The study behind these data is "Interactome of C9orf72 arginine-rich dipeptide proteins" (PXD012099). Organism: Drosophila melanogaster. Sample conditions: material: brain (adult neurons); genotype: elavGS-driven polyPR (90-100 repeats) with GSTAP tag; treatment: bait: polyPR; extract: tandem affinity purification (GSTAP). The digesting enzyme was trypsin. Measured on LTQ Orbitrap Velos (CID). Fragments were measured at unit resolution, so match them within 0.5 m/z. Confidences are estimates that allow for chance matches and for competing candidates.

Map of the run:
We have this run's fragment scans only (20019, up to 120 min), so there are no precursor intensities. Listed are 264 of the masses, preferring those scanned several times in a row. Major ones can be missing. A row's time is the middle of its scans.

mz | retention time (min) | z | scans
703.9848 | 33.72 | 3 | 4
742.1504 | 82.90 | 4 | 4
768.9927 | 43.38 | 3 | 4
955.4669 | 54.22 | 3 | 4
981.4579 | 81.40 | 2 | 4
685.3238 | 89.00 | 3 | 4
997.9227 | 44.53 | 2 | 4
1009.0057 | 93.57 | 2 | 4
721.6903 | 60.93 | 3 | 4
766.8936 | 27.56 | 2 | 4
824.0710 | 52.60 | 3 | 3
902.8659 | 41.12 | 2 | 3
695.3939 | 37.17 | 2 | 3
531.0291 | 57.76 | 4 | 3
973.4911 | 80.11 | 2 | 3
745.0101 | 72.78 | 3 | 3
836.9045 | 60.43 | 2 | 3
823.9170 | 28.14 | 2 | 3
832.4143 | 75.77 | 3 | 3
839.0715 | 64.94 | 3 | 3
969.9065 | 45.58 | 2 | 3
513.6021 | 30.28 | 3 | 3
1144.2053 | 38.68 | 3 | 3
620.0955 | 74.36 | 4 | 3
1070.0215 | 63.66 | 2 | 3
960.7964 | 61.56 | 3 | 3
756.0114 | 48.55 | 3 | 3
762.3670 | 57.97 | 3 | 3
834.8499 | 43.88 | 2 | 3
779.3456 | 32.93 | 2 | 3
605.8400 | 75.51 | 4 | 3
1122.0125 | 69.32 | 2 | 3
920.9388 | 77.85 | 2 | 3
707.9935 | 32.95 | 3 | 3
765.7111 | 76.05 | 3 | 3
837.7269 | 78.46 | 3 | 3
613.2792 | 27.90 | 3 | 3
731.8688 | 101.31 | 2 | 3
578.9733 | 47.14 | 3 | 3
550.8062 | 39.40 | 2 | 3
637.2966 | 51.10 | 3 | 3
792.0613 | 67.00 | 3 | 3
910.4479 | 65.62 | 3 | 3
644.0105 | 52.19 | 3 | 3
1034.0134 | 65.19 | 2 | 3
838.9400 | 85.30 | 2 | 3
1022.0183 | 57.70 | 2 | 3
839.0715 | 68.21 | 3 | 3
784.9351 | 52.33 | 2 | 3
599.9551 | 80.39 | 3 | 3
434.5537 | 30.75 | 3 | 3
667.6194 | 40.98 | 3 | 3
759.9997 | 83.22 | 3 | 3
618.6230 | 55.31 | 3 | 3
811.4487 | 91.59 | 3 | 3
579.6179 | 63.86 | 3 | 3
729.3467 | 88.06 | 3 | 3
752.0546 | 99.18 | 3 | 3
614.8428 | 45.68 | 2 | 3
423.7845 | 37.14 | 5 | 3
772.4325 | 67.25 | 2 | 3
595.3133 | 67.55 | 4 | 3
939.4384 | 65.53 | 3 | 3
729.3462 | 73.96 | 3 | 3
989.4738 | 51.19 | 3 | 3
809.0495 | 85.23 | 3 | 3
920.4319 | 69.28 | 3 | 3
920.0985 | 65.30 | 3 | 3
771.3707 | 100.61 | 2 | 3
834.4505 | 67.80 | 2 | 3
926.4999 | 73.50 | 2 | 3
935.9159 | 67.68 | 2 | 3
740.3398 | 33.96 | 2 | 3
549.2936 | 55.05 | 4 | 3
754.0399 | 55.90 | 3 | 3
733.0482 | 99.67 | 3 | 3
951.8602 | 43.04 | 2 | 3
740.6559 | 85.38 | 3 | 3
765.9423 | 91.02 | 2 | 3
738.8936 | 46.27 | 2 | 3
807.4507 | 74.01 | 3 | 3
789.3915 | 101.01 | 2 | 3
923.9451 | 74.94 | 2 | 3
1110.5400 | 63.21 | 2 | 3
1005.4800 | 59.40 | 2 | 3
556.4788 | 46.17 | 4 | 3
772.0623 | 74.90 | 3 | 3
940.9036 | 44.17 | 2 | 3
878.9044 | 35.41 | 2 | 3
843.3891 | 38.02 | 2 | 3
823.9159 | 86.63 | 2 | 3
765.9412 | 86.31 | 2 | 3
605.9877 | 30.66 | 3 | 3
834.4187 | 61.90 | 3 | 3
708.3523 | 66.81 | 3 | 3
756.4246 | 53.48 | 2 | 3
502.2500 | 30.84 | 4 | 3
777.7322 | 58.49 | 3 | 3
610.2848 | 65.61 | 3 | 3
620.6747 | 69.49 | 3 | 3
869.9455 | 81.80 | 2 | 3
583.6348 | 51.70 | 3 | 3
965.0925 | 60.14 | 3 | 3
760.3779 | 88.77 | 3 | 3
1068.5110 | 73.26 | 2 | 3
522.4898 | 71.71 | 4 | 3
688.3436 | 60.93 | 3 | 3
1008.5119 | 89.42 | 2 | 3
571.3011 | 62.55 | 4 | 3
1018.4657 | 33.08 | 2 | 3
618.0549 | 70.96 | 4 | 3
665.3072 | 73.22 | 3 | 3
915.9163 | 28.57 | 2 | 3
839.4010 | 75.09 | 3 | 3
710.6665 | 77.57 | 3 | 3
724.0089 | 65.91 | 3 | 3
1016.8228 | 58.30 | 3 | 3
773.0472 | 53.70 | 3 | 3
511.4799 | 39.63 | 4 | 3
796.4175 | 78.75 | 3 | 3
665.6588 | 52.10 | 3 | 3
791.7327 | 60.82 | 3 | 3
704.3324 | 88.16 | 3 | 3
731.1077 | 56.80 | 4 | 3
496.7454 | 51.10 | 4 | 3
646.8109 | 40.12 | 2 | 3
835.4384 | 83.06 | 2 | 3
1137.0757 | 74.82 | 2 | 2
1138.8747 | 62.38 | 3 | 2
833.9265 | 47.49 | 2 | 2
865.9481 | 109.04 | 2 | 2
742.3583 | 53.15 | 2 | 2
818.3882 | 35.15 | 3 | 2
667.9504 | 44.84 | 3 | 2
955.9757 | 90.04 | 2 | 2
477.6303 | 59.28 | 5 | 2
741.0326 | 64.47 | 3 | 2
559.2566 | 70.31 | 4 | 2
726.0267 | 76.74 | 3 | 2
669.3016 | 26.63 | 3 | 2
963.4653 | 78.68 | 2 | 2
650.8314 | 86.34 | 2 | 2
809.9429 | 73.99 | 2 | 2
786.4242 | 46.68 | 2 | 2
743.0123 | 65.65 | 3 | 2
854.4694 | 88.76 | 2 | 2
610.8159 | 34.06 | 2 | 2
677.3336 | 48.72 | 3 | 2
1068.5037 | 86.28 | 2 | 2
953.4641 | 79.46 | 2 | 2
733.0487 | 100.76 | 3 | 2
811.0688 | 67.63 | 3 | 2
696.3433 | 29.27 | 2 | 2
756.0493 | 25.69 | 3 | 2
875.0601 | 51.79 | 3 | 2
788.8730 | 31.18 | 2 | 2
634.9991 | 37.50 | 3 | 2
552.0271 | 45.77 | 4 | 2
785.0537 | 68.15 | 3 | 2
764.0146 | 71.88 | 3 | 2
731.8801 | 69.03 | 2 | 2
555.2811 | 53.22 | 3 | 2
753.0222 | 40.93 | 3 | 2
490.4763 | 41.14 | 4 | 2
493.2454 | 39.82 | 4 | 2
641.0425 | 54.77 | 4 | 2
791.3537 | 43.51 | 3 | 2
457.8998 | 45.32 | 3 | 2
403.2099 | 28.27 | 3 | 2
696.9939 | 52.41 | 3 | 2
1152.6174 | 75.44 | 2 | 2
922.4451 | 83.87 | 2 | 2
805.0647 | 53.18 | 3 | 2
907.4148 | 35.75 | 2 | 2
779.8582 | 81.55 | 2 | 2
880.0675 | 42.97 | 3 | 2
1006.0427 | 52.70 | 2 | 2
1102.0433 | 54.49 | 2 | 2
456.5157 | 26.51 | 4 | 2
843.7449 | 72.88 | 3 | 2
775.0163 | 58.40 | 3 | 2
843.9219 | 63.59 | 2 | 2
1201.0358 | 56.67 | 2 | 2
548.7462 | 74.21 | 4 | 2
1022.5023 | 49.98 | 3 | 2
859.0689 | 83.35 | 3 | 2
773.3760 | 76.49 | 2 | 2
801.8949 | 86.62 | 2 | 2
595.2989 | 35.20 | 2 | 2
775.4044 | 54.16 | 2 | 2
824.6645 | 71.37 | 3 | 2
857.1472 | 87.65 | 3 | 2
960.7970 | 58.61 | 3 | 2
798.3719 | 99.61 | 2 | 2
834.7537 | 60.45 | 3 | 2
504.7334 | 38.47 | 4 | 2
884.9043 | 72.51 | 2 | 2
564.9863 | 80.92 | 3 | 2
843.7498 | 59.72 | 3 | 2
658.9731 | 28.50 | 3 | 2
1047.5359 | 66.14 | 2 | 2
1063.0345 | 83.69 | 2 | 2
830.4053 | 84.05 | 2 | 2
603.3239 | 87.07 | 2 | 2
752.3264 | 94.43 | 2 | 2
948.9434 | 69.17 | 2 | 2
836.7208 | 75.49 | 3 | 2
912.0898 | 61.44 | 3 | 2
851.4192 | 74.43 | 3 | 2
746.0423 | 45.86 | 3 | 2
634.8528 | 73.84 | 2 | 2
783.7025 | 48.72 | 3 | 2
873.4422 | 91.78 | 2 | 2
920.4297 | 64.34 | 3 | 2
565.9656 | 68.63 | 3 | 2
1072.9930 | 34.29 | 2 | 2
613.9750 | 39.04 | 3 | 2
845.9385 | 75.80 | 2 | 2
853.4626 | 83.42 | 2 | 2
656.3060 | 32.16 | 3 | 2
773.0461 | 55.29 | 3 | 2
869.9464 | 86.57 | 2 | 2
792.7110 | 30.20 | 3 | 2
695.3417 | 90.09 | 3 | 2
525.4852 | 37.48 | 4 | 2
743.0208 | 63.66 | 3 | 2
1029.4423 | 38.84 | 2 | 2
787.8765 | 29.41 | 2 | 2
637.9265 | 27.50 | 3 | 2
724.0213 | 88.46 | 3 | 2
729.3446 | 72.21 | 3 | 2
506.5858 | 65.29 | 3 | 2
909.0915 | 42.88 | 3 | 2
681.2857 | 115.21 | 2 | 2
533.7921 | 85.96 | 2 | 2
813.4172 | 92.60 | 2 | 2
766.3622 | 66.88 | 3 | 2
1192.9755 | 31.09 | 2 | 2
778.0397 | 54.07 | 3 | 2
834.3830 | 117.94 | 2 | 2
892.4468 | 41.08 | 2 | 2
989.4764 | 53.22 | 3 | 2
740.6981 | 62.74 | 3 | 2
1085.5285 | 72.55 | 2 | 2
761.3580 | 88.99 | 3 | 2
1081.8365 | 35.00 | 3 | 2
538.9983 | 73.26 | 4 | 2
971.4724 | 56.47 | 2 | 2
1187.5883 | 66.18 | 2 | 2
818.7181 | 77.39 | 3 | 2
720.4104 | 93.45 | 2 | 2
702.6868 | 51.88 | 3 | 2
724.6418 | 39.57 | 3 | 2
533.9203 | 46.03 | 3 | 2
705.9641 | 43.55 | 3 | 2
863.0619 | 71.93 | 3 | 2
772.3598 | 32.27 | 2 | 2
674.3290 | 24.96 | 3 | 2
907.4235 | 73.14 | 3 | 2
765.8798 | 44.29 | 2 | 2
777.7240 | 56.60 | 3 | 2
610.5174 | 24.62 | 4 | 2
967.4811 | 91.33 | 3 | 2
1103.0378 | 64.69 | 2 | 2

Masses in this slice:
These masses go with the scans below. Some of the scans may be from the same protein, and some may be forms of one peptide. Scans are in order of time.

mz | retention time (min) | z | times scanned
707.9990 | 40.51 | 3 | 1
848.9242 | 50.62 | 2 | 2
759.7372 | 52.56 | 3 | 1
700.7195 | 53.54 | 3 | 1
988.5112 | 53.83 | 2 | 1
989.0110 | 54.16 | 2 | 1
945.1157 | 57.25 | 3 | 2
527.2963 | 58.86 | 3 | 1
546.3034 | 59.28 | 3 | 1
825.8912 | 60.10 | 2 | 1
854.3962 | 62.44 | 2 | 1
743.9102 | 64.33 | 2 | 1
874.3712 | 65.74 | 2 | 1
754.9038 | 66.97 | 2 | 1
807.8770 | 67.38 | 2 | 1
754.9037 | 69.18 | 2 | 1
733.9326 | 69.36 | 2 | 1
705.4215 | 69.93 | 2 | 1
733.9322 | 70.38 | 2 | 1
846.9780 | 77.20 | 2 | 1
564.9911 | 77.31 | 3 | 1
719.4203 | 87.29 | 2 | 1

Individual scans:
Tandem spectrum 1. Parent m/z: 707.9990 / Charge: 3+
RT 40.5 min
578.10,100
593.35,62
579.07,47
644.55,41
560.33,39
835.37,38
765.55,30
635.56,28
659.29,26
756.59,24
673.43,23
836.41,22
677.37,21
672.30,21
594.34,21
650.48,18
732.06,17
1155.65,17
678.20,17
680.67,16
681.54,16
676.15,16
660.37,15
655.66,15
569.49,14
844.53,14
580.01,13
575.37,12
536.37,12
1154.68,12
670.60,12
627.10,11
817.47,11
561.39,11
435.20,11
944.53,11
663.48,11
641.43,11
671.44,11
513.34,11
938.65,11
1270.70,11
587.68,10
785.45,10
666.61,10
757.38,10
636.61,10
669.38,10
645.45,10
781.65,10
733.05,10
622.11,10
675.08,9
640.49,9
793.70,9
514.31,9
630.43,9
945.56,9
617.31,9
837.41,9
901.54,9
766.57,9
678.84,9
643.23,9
Labelled peaks:
y4 435.20
y5 536.37
y6 593.35
y8 835.37
b10^2 587.68
b11^2 644.55
b13^2 765.55
b15^2 844.53
y6 iso1 594.34
y8 iso1 836.41
Leading candidate: TEVQH(+57.02)YSGTNIELGTAC(+57.02)GK 15% / (+57.02)-TEVQHYSGTNIELGTAC(+57.02)GK 15% / TE(+57.02)VQHYSGTNIELGTAC(+57.02)GK 5%

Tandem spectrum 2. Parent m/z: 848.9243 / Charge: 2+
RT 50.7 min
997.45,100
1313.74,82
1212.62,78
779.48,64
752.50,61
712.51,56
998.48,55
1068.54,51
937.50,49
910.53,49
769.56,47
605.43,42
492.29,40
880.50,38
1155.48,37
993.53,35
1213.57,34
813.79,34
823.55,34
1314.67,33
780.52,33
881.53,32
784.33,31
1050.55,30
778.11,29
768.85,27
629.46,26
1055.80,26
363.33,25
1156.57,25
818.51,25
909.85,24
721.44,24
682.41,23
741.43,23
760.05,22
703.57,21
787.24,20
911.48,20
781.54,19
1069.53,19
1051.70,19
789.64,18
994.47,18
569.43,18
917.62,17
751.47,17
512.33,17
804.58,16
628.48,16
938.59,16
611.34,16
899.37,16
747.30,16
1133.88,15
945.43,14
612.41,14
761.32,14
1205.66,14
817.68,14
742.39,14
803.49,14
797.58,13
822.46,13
Labelled peaks:
y3 363.33
y4 492.29
y5 605.43
y6 752.50
y7 823.55
y8 910.53
y9 997.45
y10 1068.54
y11 1155.48
y12 1212.62
y13 1313.74
y14^2 721.44
y15^2 778.11
y16^2 813.79
b7 629.46
b11 945.43
b13 1205.66
y10-H2O 1050.55
b7-H2O 611.34
b8-H2O 682.41
y8 iso1 911.48
y9 iso1 998.48
y10-H2O iso1 1051.70
y10 iso1 1069.53
y11 iso1 1156.57
y12 iso1 1213.57
y13 iso1 1314.67
Leading candidate: AALQTGSASSAFLEDTK 99%

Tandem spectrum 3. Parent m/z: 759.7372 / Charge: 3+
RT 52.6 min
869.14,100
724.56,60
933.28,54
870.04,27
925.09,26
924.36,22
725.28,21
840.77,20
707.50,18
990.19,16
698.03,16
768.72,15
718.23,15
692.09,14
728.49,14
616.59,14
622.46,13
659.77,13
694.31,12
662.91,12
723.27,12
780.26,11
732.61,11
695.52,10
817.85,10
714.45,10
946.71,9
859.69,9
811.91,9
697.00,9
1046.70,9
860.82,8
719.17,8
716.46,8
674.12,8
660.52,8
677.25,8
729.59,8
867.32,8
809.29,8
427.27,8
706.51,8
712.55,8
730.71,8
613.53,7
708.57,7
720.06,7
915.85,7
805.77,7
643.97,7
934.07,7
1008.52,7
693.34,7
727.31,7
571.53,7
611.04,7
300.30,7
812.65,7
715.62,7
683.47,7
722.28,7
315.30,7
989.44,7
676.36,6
Labelled peaks: -
Leading candidate: no confident match

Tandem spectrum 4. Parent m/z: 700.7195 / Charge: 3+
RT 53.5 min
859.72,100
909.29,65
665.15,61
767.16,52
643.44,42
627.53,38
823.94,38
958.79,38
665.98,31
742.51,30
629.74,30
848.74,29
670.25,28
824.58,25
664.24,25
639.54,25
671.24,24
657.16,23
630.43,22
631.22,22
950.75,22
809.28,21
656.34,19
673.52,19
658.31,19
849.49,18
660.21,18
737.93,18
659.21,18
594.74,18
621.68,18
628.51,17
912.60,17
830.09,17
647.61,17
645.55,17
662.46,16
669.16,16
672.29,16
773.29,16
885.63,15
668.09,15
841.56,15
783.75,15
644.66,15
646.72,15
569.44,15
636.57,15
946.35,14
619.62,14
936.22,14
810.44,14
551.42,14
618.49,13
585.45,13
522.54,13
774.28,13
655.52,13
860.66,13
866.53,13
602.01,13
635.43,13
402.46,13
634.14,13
Labelled peaks: -
Leading candidate: unidentified

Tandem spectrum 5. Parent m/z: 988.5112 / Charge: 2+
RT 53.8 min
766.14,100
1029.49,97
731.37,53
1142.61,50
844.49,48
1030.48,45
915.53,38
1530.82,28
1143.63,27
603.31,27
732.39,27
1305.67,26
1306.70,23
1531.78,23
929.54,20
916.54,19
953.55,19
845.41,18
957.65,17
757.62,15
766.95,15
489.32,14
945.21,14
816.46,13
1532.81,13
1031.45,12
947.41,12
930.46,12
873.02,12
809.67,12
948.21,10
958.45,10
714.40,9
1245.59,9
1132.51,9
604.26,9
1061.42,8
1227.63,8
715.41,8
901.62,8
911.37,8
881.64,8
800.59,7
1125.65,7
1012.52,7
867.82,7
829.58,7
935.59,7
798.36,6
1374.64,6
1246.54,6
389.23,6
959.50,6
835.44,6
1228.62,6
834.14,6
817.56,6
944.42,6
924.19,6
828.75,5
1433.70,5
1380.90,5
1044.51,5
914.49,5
Labelled peaks:
y4 489.32
y5 603.31
y6 731.37
y7 844.49
y8 915.53
y9 1029.49
y10 1142.61
y11 1305.67
y12 1433.70
y13 1530.82
y13^2 766.14
y14^2 809.67
y16^2 881.64
b9 947.41
b10 1061.42
b11 1132.51
b12 1245.59
y6-NH3 714.40
y9-NH3 1012.52
y10-NH3 1125.65
y14-H2O^2 800.59
b8-H2O 816.46
b9-H2O 929.54
b10-NH3 1044.51
b12-H2O 1227.63
y5 iso1 604.26
y6 iso1 732.39
b8-H2O iso1 817.56
y7 iso1 845.41
y8 iso1 916.54
y9 iso1 1030.48
y10 iso1 1143.63
b12 iso1 1246.54
y11 iso1 1306.70
y13 iso1 1531.78
Leading candidate: LTSGSPQYLNALQNSQVR 99%

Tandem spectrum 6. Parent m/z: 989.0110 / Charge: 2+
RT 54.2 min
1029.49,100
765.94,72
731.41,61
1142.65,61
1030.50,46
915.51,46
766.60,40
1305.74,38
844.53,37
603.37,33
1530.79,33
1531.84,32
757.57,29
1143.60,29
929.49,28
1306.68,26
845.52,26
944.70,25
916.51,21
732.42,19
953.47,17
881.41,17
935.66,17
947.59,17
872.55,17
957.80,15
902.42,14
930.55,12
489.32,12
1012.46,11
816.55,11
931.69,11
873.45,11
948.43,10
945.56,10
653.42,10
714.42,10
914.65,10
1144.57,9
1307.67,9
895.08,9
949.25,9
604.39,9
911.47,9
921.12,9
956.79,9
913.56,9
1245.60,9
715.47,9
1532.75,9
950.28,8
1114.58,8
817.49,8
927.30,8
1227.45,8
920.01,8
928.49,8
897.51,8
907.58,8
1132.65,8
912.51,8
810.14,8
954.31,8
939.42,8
Labelled peaks:
y4 489.32
y5 603.37
y6 731.41
y7 844.53
y8 915.51
y9 1029.49
y10 1142.65
y11 1305.74
y13 1530.79
y13^2 765.94
y16^2 881.41
b9 947.59
b11 1132.65
b12 1245.60
y6-NH3 714.42
y8-H2O 897.51
b9-H2O 929.49
b11-H2O 1114.58
b7-H2O or y11^2 653.42
y5 iso1 604.39
y6 iso1 732.42
y7 iso1 845.52
y8 iso1 916.51
b9-H2O iso1 930.55
b9 iso1 948.43
y9 iso1 1030.50
y10 iso1 1143.60
y11 iso1 1306.68
y13 iso1 1531.84
Leading candidate: LTSGSPQYLNALQNSQVR as its M+1 isotope 99%

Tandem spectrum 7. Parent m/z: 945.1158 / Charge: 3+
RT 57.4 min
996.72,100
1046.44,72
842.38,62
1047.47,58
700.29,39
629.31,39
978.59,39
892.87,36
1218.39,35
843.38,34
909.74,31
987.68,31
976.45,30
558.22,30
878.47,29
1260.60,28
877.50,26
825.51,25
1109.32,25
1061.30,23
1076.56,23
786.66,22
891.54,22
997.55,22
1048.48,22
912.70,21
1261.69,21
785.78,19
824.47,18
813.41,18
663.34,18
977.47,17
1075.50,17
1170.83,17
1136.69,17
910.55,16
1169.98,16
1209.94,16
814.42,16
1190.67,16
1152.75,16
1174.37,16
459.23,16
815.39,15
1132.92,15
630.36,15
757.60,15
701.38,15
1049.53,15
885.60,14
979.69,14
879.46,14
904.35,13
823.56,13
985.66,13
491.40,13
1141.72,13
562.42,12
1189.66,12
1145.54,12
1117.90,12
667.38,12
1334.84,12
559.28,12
Labelled peaks:
y4 491.40
y5 562.42
y6 663.34
y8 891.54
y9 978.59
y19^2 996.72
y20^2 1061.30
y23^2 1218.39
b8 842.38
b11 1152.75
b17^2 892.87
b8-H2O 824.47
b8-NH3 825.51
y11 or b22^2 1136.69
b8 iso1 843.38
y9 iso1 979.69
Leading candidate: ADLVSLNEPNVNDQTSSASDLTAENTK 99%

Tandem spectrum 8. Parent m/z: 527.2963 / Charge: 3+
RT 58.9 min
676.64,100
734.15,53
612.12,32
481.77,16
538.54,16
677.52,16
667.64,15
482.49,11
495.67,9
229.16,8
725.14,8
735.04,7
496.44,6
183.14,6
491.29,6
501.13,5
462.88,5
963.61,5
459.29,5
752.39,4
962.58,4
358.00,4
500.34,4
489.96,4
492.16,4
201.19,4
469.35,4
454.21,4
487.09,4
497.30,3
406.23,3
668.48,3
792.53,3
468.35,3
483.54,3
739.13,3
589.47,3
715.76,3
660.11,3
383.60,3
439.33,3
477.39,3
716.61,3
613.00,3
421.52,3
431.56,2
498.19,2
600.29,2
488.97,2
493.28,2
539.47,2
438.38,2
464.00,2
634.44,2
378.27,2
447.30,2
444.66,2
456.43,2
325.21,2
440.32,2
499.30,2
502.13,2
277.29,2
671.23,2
Labelled peaks:
y5 589.47
y6 752.39
y8 962.58
y8^2 481.77
y9^2 538.54
y10^2 612.12
y11^2 676.64
y12^2 734.15
b2 229.16
y11-H2O^2 667.64
b5-H2O 600.29
a2 201.19
Leading candidate: LDEFLPIYSQVKK 99%

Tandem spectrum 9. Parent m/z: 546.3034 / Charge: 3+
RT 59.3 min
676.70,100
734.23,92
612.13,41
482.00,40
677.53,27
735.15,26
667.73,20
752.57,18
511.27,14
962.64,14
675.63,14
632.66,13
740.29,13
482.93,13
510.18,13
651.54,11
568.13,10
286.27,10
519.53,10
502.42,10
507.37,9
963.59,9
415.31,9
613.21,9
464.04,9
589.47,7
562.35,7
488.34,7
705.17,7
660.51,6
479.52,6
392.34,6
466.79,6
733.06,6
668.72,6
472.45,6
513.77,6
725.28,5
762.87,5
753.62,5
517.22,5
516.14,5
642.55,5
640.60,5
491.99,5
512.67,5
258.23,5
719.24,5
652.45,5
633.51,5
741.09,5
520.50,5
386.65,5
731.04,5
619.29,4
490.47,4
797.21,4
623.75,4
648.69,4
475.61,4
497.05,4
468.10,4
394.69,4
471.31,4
Relative to scan 8, this peptide measures about 57.02 Da heavier. Recurring here: scan 8's y5, y6, y8, y8^2, y10^2, y11^2 and y12^2. Shifted by that mass: that scan's b2 to 286.27.
Labelled peaks:
y4 502.42
y5 589.47
y6 752.57
y8 962.64
y8^2 482.00
y10^2 612.13
y11^2 676.70
y12^2 734.23
b2 286.27
b3 415.31
b4 562.35
b10^2 632.66
y11-H2O^2 667.73
y6 iso1 753.62
y8 iso1 963.59
Leading candidate: (+57.02)-LDEFLPIYSQVKK 55% / LD(+57.02)EFLPIYSQVKK 15%

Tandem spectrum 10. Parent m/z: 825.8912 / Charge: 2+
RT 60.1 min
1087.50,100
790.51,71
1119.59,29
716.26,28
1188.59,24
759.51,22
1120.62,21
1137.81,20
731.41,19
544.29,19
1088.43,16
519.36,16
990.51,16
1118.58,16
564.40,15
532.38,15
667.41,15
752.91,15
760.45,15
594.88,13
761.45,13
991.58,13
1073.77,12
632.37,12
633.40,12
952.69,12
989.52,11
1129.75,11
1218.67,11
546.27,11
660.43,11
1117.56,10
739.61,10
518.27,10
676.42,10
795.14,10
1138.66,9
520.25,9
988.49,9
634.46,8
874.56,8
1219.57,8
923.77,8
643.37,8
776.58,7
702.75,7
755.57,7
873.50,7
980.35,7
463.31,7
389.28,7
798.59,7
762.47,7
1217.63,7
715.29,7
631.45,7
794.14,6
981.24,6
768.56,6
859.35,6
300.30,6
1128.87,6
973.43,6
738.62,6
Labelled peaks:
y5 532.38
y6 660.43
y7 731.41
y9 990.51
y10 1087.50
y10^2 544.29
y11 1188.59
y11^2 594.88
y12^2 676.42
y14^2 768.56
b3 300.30
b4 463.31
b5 564.40
b10 1119.59
b5-H2O 546.27
y10 iso1 1088.43
b10 iso1 1120.62
Leading candidate: DLAYTPC(+57.02)VAQGWGGR 99%

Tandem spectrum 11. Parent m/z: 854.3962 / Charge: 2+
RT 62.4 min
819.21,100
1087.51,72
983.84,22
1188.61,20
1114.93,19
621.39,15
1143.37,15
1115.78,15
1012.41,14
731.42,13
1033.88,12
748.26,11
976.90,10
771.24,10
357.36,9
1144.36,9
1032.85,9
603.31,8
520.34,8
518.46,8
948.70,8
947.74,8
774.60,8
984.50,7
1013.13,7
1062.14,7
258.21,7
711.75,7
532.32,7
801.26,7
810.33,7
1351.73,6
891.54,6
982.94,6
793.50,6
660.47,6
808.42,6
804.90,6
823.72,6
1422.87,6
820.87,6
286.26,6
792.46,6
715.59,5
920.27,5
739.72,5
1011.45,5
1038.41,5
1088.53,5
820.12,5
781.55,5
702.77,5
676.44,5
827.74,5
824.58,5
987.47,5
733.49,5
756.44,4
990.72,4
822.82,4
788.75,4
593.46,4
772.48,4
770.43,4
Labelled peaks:
y5 532.32
y6 660.47
y7 731.42
y10 1087.51
y11 1188.61
y12 1351.73
y12^2 676.44
y13 1422.87
b2 286.26
b3 357.36
b4 520.34
b5 621.39
b5-H2O 603.31
a2 258.21
a5 593.46
y10 iso1 1088.53
Leading candidate: D(+57.02)LAYTPC(+57.02)VAQGWGGR 35% / (+57.02)-DLAYTPC(+57.02)VAQGWGGR 35%

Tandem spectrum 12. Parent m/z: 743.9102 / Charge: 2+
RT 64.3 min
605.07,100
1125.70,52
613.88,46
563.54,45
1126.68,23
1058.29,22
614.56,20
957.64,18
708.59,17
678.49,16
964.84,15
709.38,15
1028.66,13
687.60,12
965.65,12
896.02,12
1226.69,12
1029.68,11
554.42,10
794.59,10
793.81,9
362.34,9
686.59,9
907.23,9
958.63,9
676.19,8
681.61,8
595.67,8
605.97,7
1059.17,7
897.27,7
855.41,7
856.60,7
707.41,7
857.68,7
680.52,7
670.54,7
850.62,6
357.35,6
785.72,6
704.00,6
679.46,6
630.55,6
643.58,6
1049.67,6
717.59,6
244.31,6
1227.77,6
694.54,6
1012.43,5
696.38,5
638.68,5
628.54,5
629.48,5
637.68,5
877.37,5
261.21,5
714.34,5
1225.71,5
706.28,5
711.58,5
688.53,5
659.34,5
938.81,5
Labelled peaks:
y2 244.31
y3 357.35
y6 670.54
y9 957.64
y10 1028.66
y11 1125.70
y11^2 563.54
y12 1226.69
y12^2 613.88
y13^2 687.60
b2 261.21
b3 362.34
y11-H2O^2 554.42
y12-H2O^2 605.07
y13-H2O^2 678.49
b12-H2O 1225.71
y9 iso1 958.63
y11 iso1 1126.68
y12 iso1 1227.77
Leading candidate: IFTPATDAAEILPK 99%

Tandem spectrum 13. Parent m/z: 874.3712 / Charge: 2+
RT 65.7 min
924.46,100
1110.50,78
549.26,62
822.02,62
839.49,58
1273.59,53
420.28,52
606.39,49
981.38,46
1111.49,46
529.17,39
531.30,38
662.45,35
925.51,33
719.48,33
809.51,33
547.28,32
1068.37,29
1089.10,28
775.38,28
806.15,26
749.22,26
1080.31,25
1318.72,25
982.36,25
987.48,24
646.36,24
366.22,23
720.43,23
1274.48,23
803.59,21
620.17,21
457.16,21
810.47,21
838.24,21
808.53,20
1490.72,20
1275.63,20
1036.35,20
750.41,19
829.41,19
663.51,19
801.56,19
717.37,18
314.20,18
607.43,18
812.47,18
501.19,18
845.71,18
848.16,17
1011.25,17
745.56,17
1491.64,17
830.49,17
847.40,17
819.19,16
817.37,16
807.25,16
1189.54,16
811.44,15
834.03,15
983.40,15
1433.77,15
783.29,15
Labelled peaks:
y3 420.28
y4 549.26
y5 662.45
y6 809.51
y7 924.46
y8 1110.50
y9 1273.59
y10^2 717.37
y11 1490.72
y4-H2O 531.30
b4-H2O 457.16
b5-H2O 620.17
b8-H2O 1068.37
y5 iso1 663.51
y6 iso1 810.47
y7 iso1 925.51
y8 iso1 1111.49
y9 iso1 1274.48
y11 iso1 1491.64
Leading candidate: EQGC(+57.02)YE(+57.02)DFIEC(+57.02)LK 45% / EQGC(+57.02)YED(+57.02)FIEC(+57.02)LK 30%

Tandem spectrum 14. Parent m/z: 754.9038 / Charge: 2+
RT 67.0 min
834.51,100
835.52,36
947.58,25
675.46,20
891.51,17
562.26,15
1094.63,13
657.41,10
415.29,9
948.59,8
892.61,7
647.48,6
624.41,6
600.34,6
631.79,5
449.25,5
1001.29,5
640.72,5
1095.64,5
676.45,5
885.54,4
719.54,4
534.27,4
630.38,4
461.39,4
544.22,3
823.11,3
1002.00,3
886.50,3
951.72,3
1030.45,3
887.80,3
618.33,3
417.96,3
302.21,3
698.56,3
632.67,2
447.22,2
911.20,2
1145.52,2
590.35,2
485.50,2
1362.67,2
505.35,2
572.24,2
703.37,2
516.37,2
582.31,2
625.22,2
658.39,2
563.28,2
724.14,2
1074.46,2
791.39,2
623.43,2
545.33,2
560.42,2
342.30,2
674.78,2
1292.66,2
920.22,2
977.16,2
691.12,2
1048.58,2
Labelled peaks: -
Leading candidate: no reliable match

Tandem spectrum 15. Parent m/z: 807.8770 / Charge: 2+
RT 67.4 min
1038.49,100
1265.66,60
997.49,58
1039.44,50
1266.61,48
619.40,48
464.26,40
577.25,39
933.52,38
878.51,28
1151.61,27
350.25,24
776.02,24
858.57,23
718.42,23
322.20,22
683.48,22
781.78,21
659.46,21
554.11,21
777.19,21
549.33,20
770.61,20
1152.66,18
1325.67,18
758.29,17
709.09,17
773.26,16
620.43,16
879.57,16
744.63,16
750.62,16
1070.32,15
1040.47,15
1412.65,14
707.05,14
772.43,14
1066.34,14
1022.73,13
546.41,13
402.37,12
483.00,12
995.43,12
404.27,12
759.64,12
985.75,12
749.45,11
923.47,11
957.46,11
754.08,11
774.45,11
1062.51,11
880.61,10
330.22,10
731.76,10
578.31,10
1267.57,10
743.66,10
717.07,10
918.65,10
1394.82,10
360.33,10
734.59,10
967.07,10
Labelled peaks:
y4 402.37
y5 549.33
y6 620.43
y7 749.45
y8 878.51
y9 1038.49
y10 1151.61
y11 1265.66
y12 1394.82
b2 350.25
b3 464.26
b4 577.25
b7 995.43
b8 1066.34
a2 322.20
b4 iso1 578.31
y8 iso1 879.57
y9 iso1 1039.44
y10 iso1 1152.66
y11 iso1 1266.61
Leading candidate: (+57.02)-YENIC(+57.02)EEAFALAK 75% / YE(+57.02)NIC(+57.02)EEAFALAK 10%

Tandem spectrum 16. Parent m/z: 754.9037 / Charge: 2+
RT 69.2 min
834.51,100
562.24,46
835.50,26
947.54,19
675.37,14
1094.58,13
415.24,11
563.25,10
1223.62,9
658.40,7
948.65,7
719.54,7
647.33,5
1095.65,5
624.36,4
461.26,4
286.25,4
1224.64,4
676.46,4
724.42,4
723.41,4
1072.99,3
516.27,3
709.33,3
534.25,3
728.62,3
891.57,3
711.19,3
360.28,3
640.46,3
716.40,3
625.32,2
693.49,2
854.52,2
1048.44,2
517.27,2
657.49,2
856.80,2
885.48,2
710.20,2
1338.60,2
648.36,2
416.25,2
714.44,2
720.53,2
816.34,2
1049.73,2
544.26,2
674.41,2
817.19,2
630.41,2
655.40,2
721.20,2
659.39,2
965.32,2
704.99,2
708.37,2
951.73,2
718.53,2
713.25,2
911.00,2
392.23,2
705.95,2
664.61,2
Labelled peaks:
y4 461.26
y5 624.36
y7 834.51
y8 947.54
y9 1094.58
y10 1223.62
y11 1338.60
b2 286.25
b3 415.24
b4 562.24
b5 675.37
b7 885.48
b8 1048.44
y6-H2O 719.54
b4-H2O 544.26
a4 534.25
a5 647.33
b3 iso1 416.25
b4 iso1 563.25
y5 iso1 625.32
b5 iso1 676.46
y6-H2O iso1 720.53
y7 iso1 835.50
y8 iso1 948.65
y9 iso1 1095.65
y10 iso1 1224.64
Leading candidate: (+57.02)-LDEFLPIYSQVK 80% / LD(+57.02)EFLPIYSQVK 5%

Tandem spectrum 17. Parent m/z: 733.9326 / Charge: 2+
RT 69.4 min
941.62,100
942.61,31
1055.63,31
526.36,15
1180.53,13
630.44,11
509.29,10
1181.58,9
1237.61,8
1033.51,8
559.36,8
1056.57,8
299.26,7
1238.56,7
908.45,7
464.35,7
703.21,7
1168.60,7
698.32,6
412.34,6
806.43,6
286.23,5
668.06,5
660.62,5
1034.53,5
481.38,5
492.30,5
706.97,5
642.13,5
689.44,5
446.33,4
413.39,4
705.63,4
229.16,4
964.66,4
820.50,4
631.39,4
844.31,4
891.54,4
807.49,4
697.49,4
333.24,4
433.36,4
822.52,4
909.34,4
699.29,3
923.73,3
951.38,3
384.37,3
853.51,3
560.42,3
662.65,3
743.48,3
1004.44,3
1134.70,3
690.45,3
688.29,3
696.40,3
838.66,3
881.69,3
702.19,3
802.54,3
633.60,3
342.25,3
Labelled peaks:
y2 333.24
y3 446.33
y4 559.36
y5 630.44
y6 743.48
y8 941.62
y9 1055.63
b3 299.26
b4 412.34
b5 526.36
b11 1134.70
b5-NH3 509.29
b8-NH3 820.50
b9-NH3 891.54
a4 384.37
y4 iso1 560.42
y5 iso1 631.39
y8 iso1 942.61
y9 iso1 1056.57
Leading candidate: ALNLNPTLALIE(+57.02)K 75%

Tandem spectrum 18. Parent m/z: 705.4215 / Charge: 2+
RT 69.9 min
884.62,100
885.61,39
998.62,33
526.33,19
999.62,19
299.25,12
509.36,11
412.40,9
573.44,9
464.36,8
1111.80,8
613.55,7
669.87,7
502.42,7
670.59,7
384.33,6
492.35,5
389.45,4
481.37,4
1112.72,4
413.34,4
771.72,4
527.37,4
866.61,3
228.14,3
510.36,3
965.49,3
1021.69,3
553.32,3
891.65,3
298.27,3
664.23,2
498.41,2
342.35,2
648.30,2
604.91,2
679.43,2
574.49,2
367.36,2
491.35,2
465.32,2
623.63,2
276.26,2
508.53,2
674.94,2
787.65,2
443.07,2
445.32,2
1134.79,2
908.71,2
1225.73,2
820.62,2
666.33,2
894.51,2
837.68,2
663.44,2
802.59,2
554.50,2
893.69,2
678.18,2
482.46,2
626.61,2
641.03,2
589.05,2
Labelled peaks:
y2 276.26
y3 389.45
y4 502.42
y5 573.44
y7 787.65
y8 884.62
y9 998.62
y10 1111.80
y11^2 613.55
b3 299.25
b4 412.40
b5 526.33
b10 1021.69
b11 1134.79
y8-H2O 866.61
b5-NH3 509.36
b9-NH3 891.65
a4 384.33
a5 498.41
b5-NH3 iso1 510.36
b5 iso1 527.37
y5 iso1 574.49
y8 iso1 885.61
y9 iso1 999.62
y10 iso1 1112.72
Leading candidate: ALNLNPTLALIEK 99%

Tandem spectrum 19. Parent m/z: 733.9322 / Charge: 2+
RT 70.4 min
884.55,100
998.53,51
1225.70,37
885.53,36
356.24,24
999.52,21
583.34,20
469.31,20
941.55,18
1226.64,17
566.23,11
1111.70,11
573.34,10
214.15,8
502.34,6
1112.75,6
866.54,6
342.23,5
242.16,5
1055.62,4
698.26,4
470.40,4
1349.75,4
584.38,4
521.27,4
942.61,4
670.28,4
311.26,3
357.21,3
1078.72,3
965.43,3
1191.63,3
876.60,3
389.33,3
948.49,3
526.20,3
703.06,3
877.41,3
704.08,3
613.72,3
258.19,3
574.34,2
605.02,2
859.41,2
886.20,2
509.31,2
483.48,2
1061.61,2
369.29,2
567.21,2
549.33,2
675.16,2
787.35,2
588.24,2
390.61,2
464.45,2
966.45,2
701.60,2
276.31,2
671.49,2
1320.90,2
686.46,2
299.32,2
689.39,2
Labelled peaks:
y3 389.33
y4 502.34
y5 573.34
y6 686.46
y8 884.55
y9 998.53
y10 1111.70
y11 1225.70
b2 242.16
b3 356.24
b4 469.31
b5 583.34
b9 965.43
b10 1078.72
b11 1191.63
y2-H2O 258.19
b5-NH3 566.23
b8-H2O 876.60
b9-NH3 948.49
b10-NH3 1061.61
a2 214.15
b3 iso1 357.21
b4 iso1 470.40
b5-NH3 iso1 567.21
y5 iso1 574.34
b5 iso1 584.38
y8 iso1 885.53
b9 iso1 966.45
y9 iso1 999.52
y10 iso1 1112.75
y11 iso1 1226.64
Leading candidate: (+57.02)-ALNLNPTLALIEK 50%

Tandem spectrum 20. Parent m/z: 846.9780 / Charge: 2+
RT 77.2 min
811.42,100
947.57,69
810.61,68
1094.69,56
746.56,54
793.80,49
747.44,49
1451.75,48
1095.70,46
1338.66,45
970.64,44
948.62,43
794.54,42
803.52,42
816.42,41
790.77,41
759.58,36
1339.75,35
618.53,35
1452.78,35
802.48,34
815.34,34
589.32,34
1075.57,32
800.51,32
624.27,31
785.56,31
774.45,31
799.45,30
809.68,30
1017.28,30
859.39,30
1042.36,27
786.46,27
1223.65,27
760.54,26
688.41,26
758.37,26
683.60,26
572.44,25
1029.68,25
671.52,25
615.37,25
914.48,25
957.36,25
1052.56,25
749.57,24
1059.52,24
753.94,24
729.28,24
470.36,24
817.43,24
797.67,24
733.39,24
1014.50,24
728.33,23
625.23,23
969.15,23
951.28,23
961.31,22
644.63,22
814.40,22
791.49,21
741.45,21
Labelled peaks:
y5 624.27
y8 947.57
y9 1094.69
y10 1223.65
y11 1338.66
y12 1451.75
y13^2 790.77
b4 470.36
b6 746.56
b7 859.39
b6-H2O 728.33
b9-NH3 1052.56
y8 iso1 948.62
y9 iso1 1095.70
y11 iso1 1339.75
y12 iso1 1452.78
Leading candidate: IKLDEFLPIYSQVK 99%

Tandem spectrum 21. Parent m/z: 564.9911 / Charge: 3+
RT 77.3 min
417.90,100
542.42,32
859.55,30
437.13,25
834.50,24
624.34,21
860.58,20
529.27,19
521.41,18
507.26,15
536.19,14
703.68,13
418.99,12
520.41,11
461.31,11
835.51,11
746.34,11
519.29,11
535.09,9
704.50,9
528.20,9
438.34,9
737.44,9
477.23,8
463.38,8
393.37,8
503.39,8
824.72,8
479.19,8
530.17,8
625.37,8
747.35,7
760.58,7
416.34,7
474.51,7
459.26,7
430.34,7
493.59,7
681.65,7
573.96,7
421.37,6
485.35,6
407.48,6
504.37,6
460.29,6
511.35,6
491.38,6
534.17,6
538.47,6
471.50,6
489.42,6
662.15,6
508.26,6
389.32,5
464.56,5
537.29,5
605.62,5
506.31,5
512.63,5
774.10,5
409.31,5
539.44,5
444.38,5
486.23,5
Same neutral mass as scan 20, in a different charge state and at about the same time. The peaks in common include scan 20's b6, b7 and y5.
Labelled peaks:
y4 461.31
y5 624.34
y6 737.44
y7 834.50
y7^2 417.90
b6 746.34
b7 859.55
y5 iso1 625.37
b6 iso1 747.35
y7 iso1 835.51
b7 iso1 860.58
Leading candidate: IKLDEFLPIYSQVK 90%

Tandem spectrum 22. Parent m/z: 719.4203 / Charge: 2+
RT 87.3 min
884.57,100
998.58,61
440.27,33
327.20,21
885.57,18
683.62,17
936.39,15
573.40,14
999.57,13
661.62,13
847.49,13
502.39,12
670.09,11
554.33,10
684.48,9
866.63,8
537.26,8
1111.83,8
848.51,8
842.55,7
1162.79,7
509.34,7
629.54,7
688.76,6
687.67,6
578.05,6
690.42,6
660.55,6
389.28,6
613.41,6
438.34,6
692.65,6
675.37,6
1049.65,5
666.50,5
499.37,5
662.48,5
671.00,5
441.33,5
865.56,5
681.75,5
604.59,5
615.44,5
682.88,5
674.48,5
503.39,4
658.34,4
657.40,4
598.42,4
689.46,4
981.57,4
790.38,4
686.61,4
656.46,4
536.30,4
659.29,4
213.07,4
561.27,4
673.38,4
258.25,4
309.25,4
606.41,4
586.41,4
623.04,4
Against scan 18, this peptide measures about 28.00 Da heavier. Recurring here: scan 18's y3, y4, y5, y8, y9, y10 and y11^2. Moved by the same mass: scan 18's b3 to 327.20, b4 to 440.27, b5 to 554.33, b10 to 1049.65, b11 to 1162.79.
Labelled peaks:
y3 389.28
y4 502.39
y5 573.40
y6 686.61
y8 884.57
y9 998.58
y10 1111.83
y11^2 613.41
y12^2 670.09
b2 213.07
b3 327.20
b4 440.27
b5 554.33
b8 865.56
b10 1049.65
b11 1162.79
y2-H2O 258.25
y8-H2O 866.63
y9-NH3 981.57
b3-H2O 309.25
b5-H2O 536.30
b5-NH3 537.26
b8-H2O 847.49
b4 iso1 441.33
y4 iso1 503.39
y8 iso1 885.57
y9 iso1 999.57
Leading candidate: (+27.99)-ALNLNPTLALIEK 75%

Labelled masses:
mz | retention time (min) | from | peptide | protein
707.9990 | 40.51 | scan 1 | TEVQH(+57.02)YSGTNIELGTAC(+57.02)GK (only a guess) | Large ribosomal subunit protein eL30 (B5RIJ9), if the peptide is right
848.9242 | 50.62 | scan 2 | AALQTGSASSAFLEDTK | Uncharacterized protein, isoform E (Q9V4C1)
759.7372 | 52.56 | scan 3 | unlabelled | -
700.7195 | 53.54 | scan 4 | unlabelled | -
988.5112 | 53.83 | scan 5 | LTSGSPQYLNALQNSQVR | Uncharacterized protein, isoform E (Q9V4C1)
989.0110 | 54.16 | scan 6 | LTSGSPQYLNALQNSQVR as its M+1 isotope | Uncharacterized protein, isoform E (Q9V4C1)
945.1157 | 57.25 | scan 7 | ADLVSLNEPNVNDQTSSASDLTAENTK | Uncharacterized protein, isoform E (Q9V4C1)
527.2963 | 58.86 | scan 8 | LDEFLPIYSQVKK | Mlc1
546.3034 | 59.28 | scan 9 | (+57.02)-LDEFLPIYSQVKK (uncertain) | Mlc1, if the peptide is right
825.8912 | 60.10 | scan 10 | DLAYTPC(+57.02)VAQGWGGR | Uncharacterized protein, isoform E (Q9V4C1)
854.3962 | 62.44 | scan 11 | D(+57.02)LAYTPC(+57.02)VAQGWGGR (only a guess) | Uncharacterized protein, isoform E (Q9V4C1), if the peptide is right
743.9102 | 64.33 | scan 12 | IFTPATDAAEILPK | Uncharacterized protein, isoform E (Q9V4C1)
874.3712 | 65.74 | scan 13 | EQGC(+57.02)YE(+57.02)DFIEC(+57.02)LK (only a guess) | Mlc1, if the peptide is right
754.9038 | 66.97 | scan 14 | unlabelled | -
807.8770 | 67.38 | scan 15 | (+57.02)-YENIC(+57.02)EEAFALAK (site uncertain) | Ogdh1
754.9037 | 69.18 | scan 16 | (+57.02)-LDEFLPIYSQVK (site uncertain) | Mlc1
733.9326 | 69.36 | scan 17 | ALNLNPTLALIE(+57.02)K (uncertain) | Mlc1, if the peptide is right
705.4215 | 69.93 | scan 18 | ALNLNPTLALIEK | Mlc1
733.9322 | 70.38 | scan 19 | (+57.02)-ALNLNPTLALIEK (only a guess) | Mlc1, if the peptide is right
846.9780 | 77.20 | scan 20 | IKLDEFLPIYSQVK | Mlc1
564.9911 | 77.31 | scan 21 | IKLDEFLPIYSQVK | Mlc1
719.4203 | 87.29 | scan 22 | (+27.99)-ALNLNPTLALIEK (uncertain) | Mlc1, if the peptide is right

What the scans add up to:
- Scans 2, 5, 6, 7, 10 and 12: 5 peptides of Uncharacterized protein, isoform E (Dmel\CG1674, Q9V4C1). These scans cover residues 217-243, 363-376, 599-615, 670-684 and 796-813 of its 884 residues. Scan 11 may belong here too.
- Scans 8, 16, 18, 20 and 21: 4 peptides of Myosin light chain alkali (Mlc1, P06742). These scans cover residues 37-49 and 61-75 of its 155 residues. Scans 9, 13, 17, 19 and 22 may belong here too.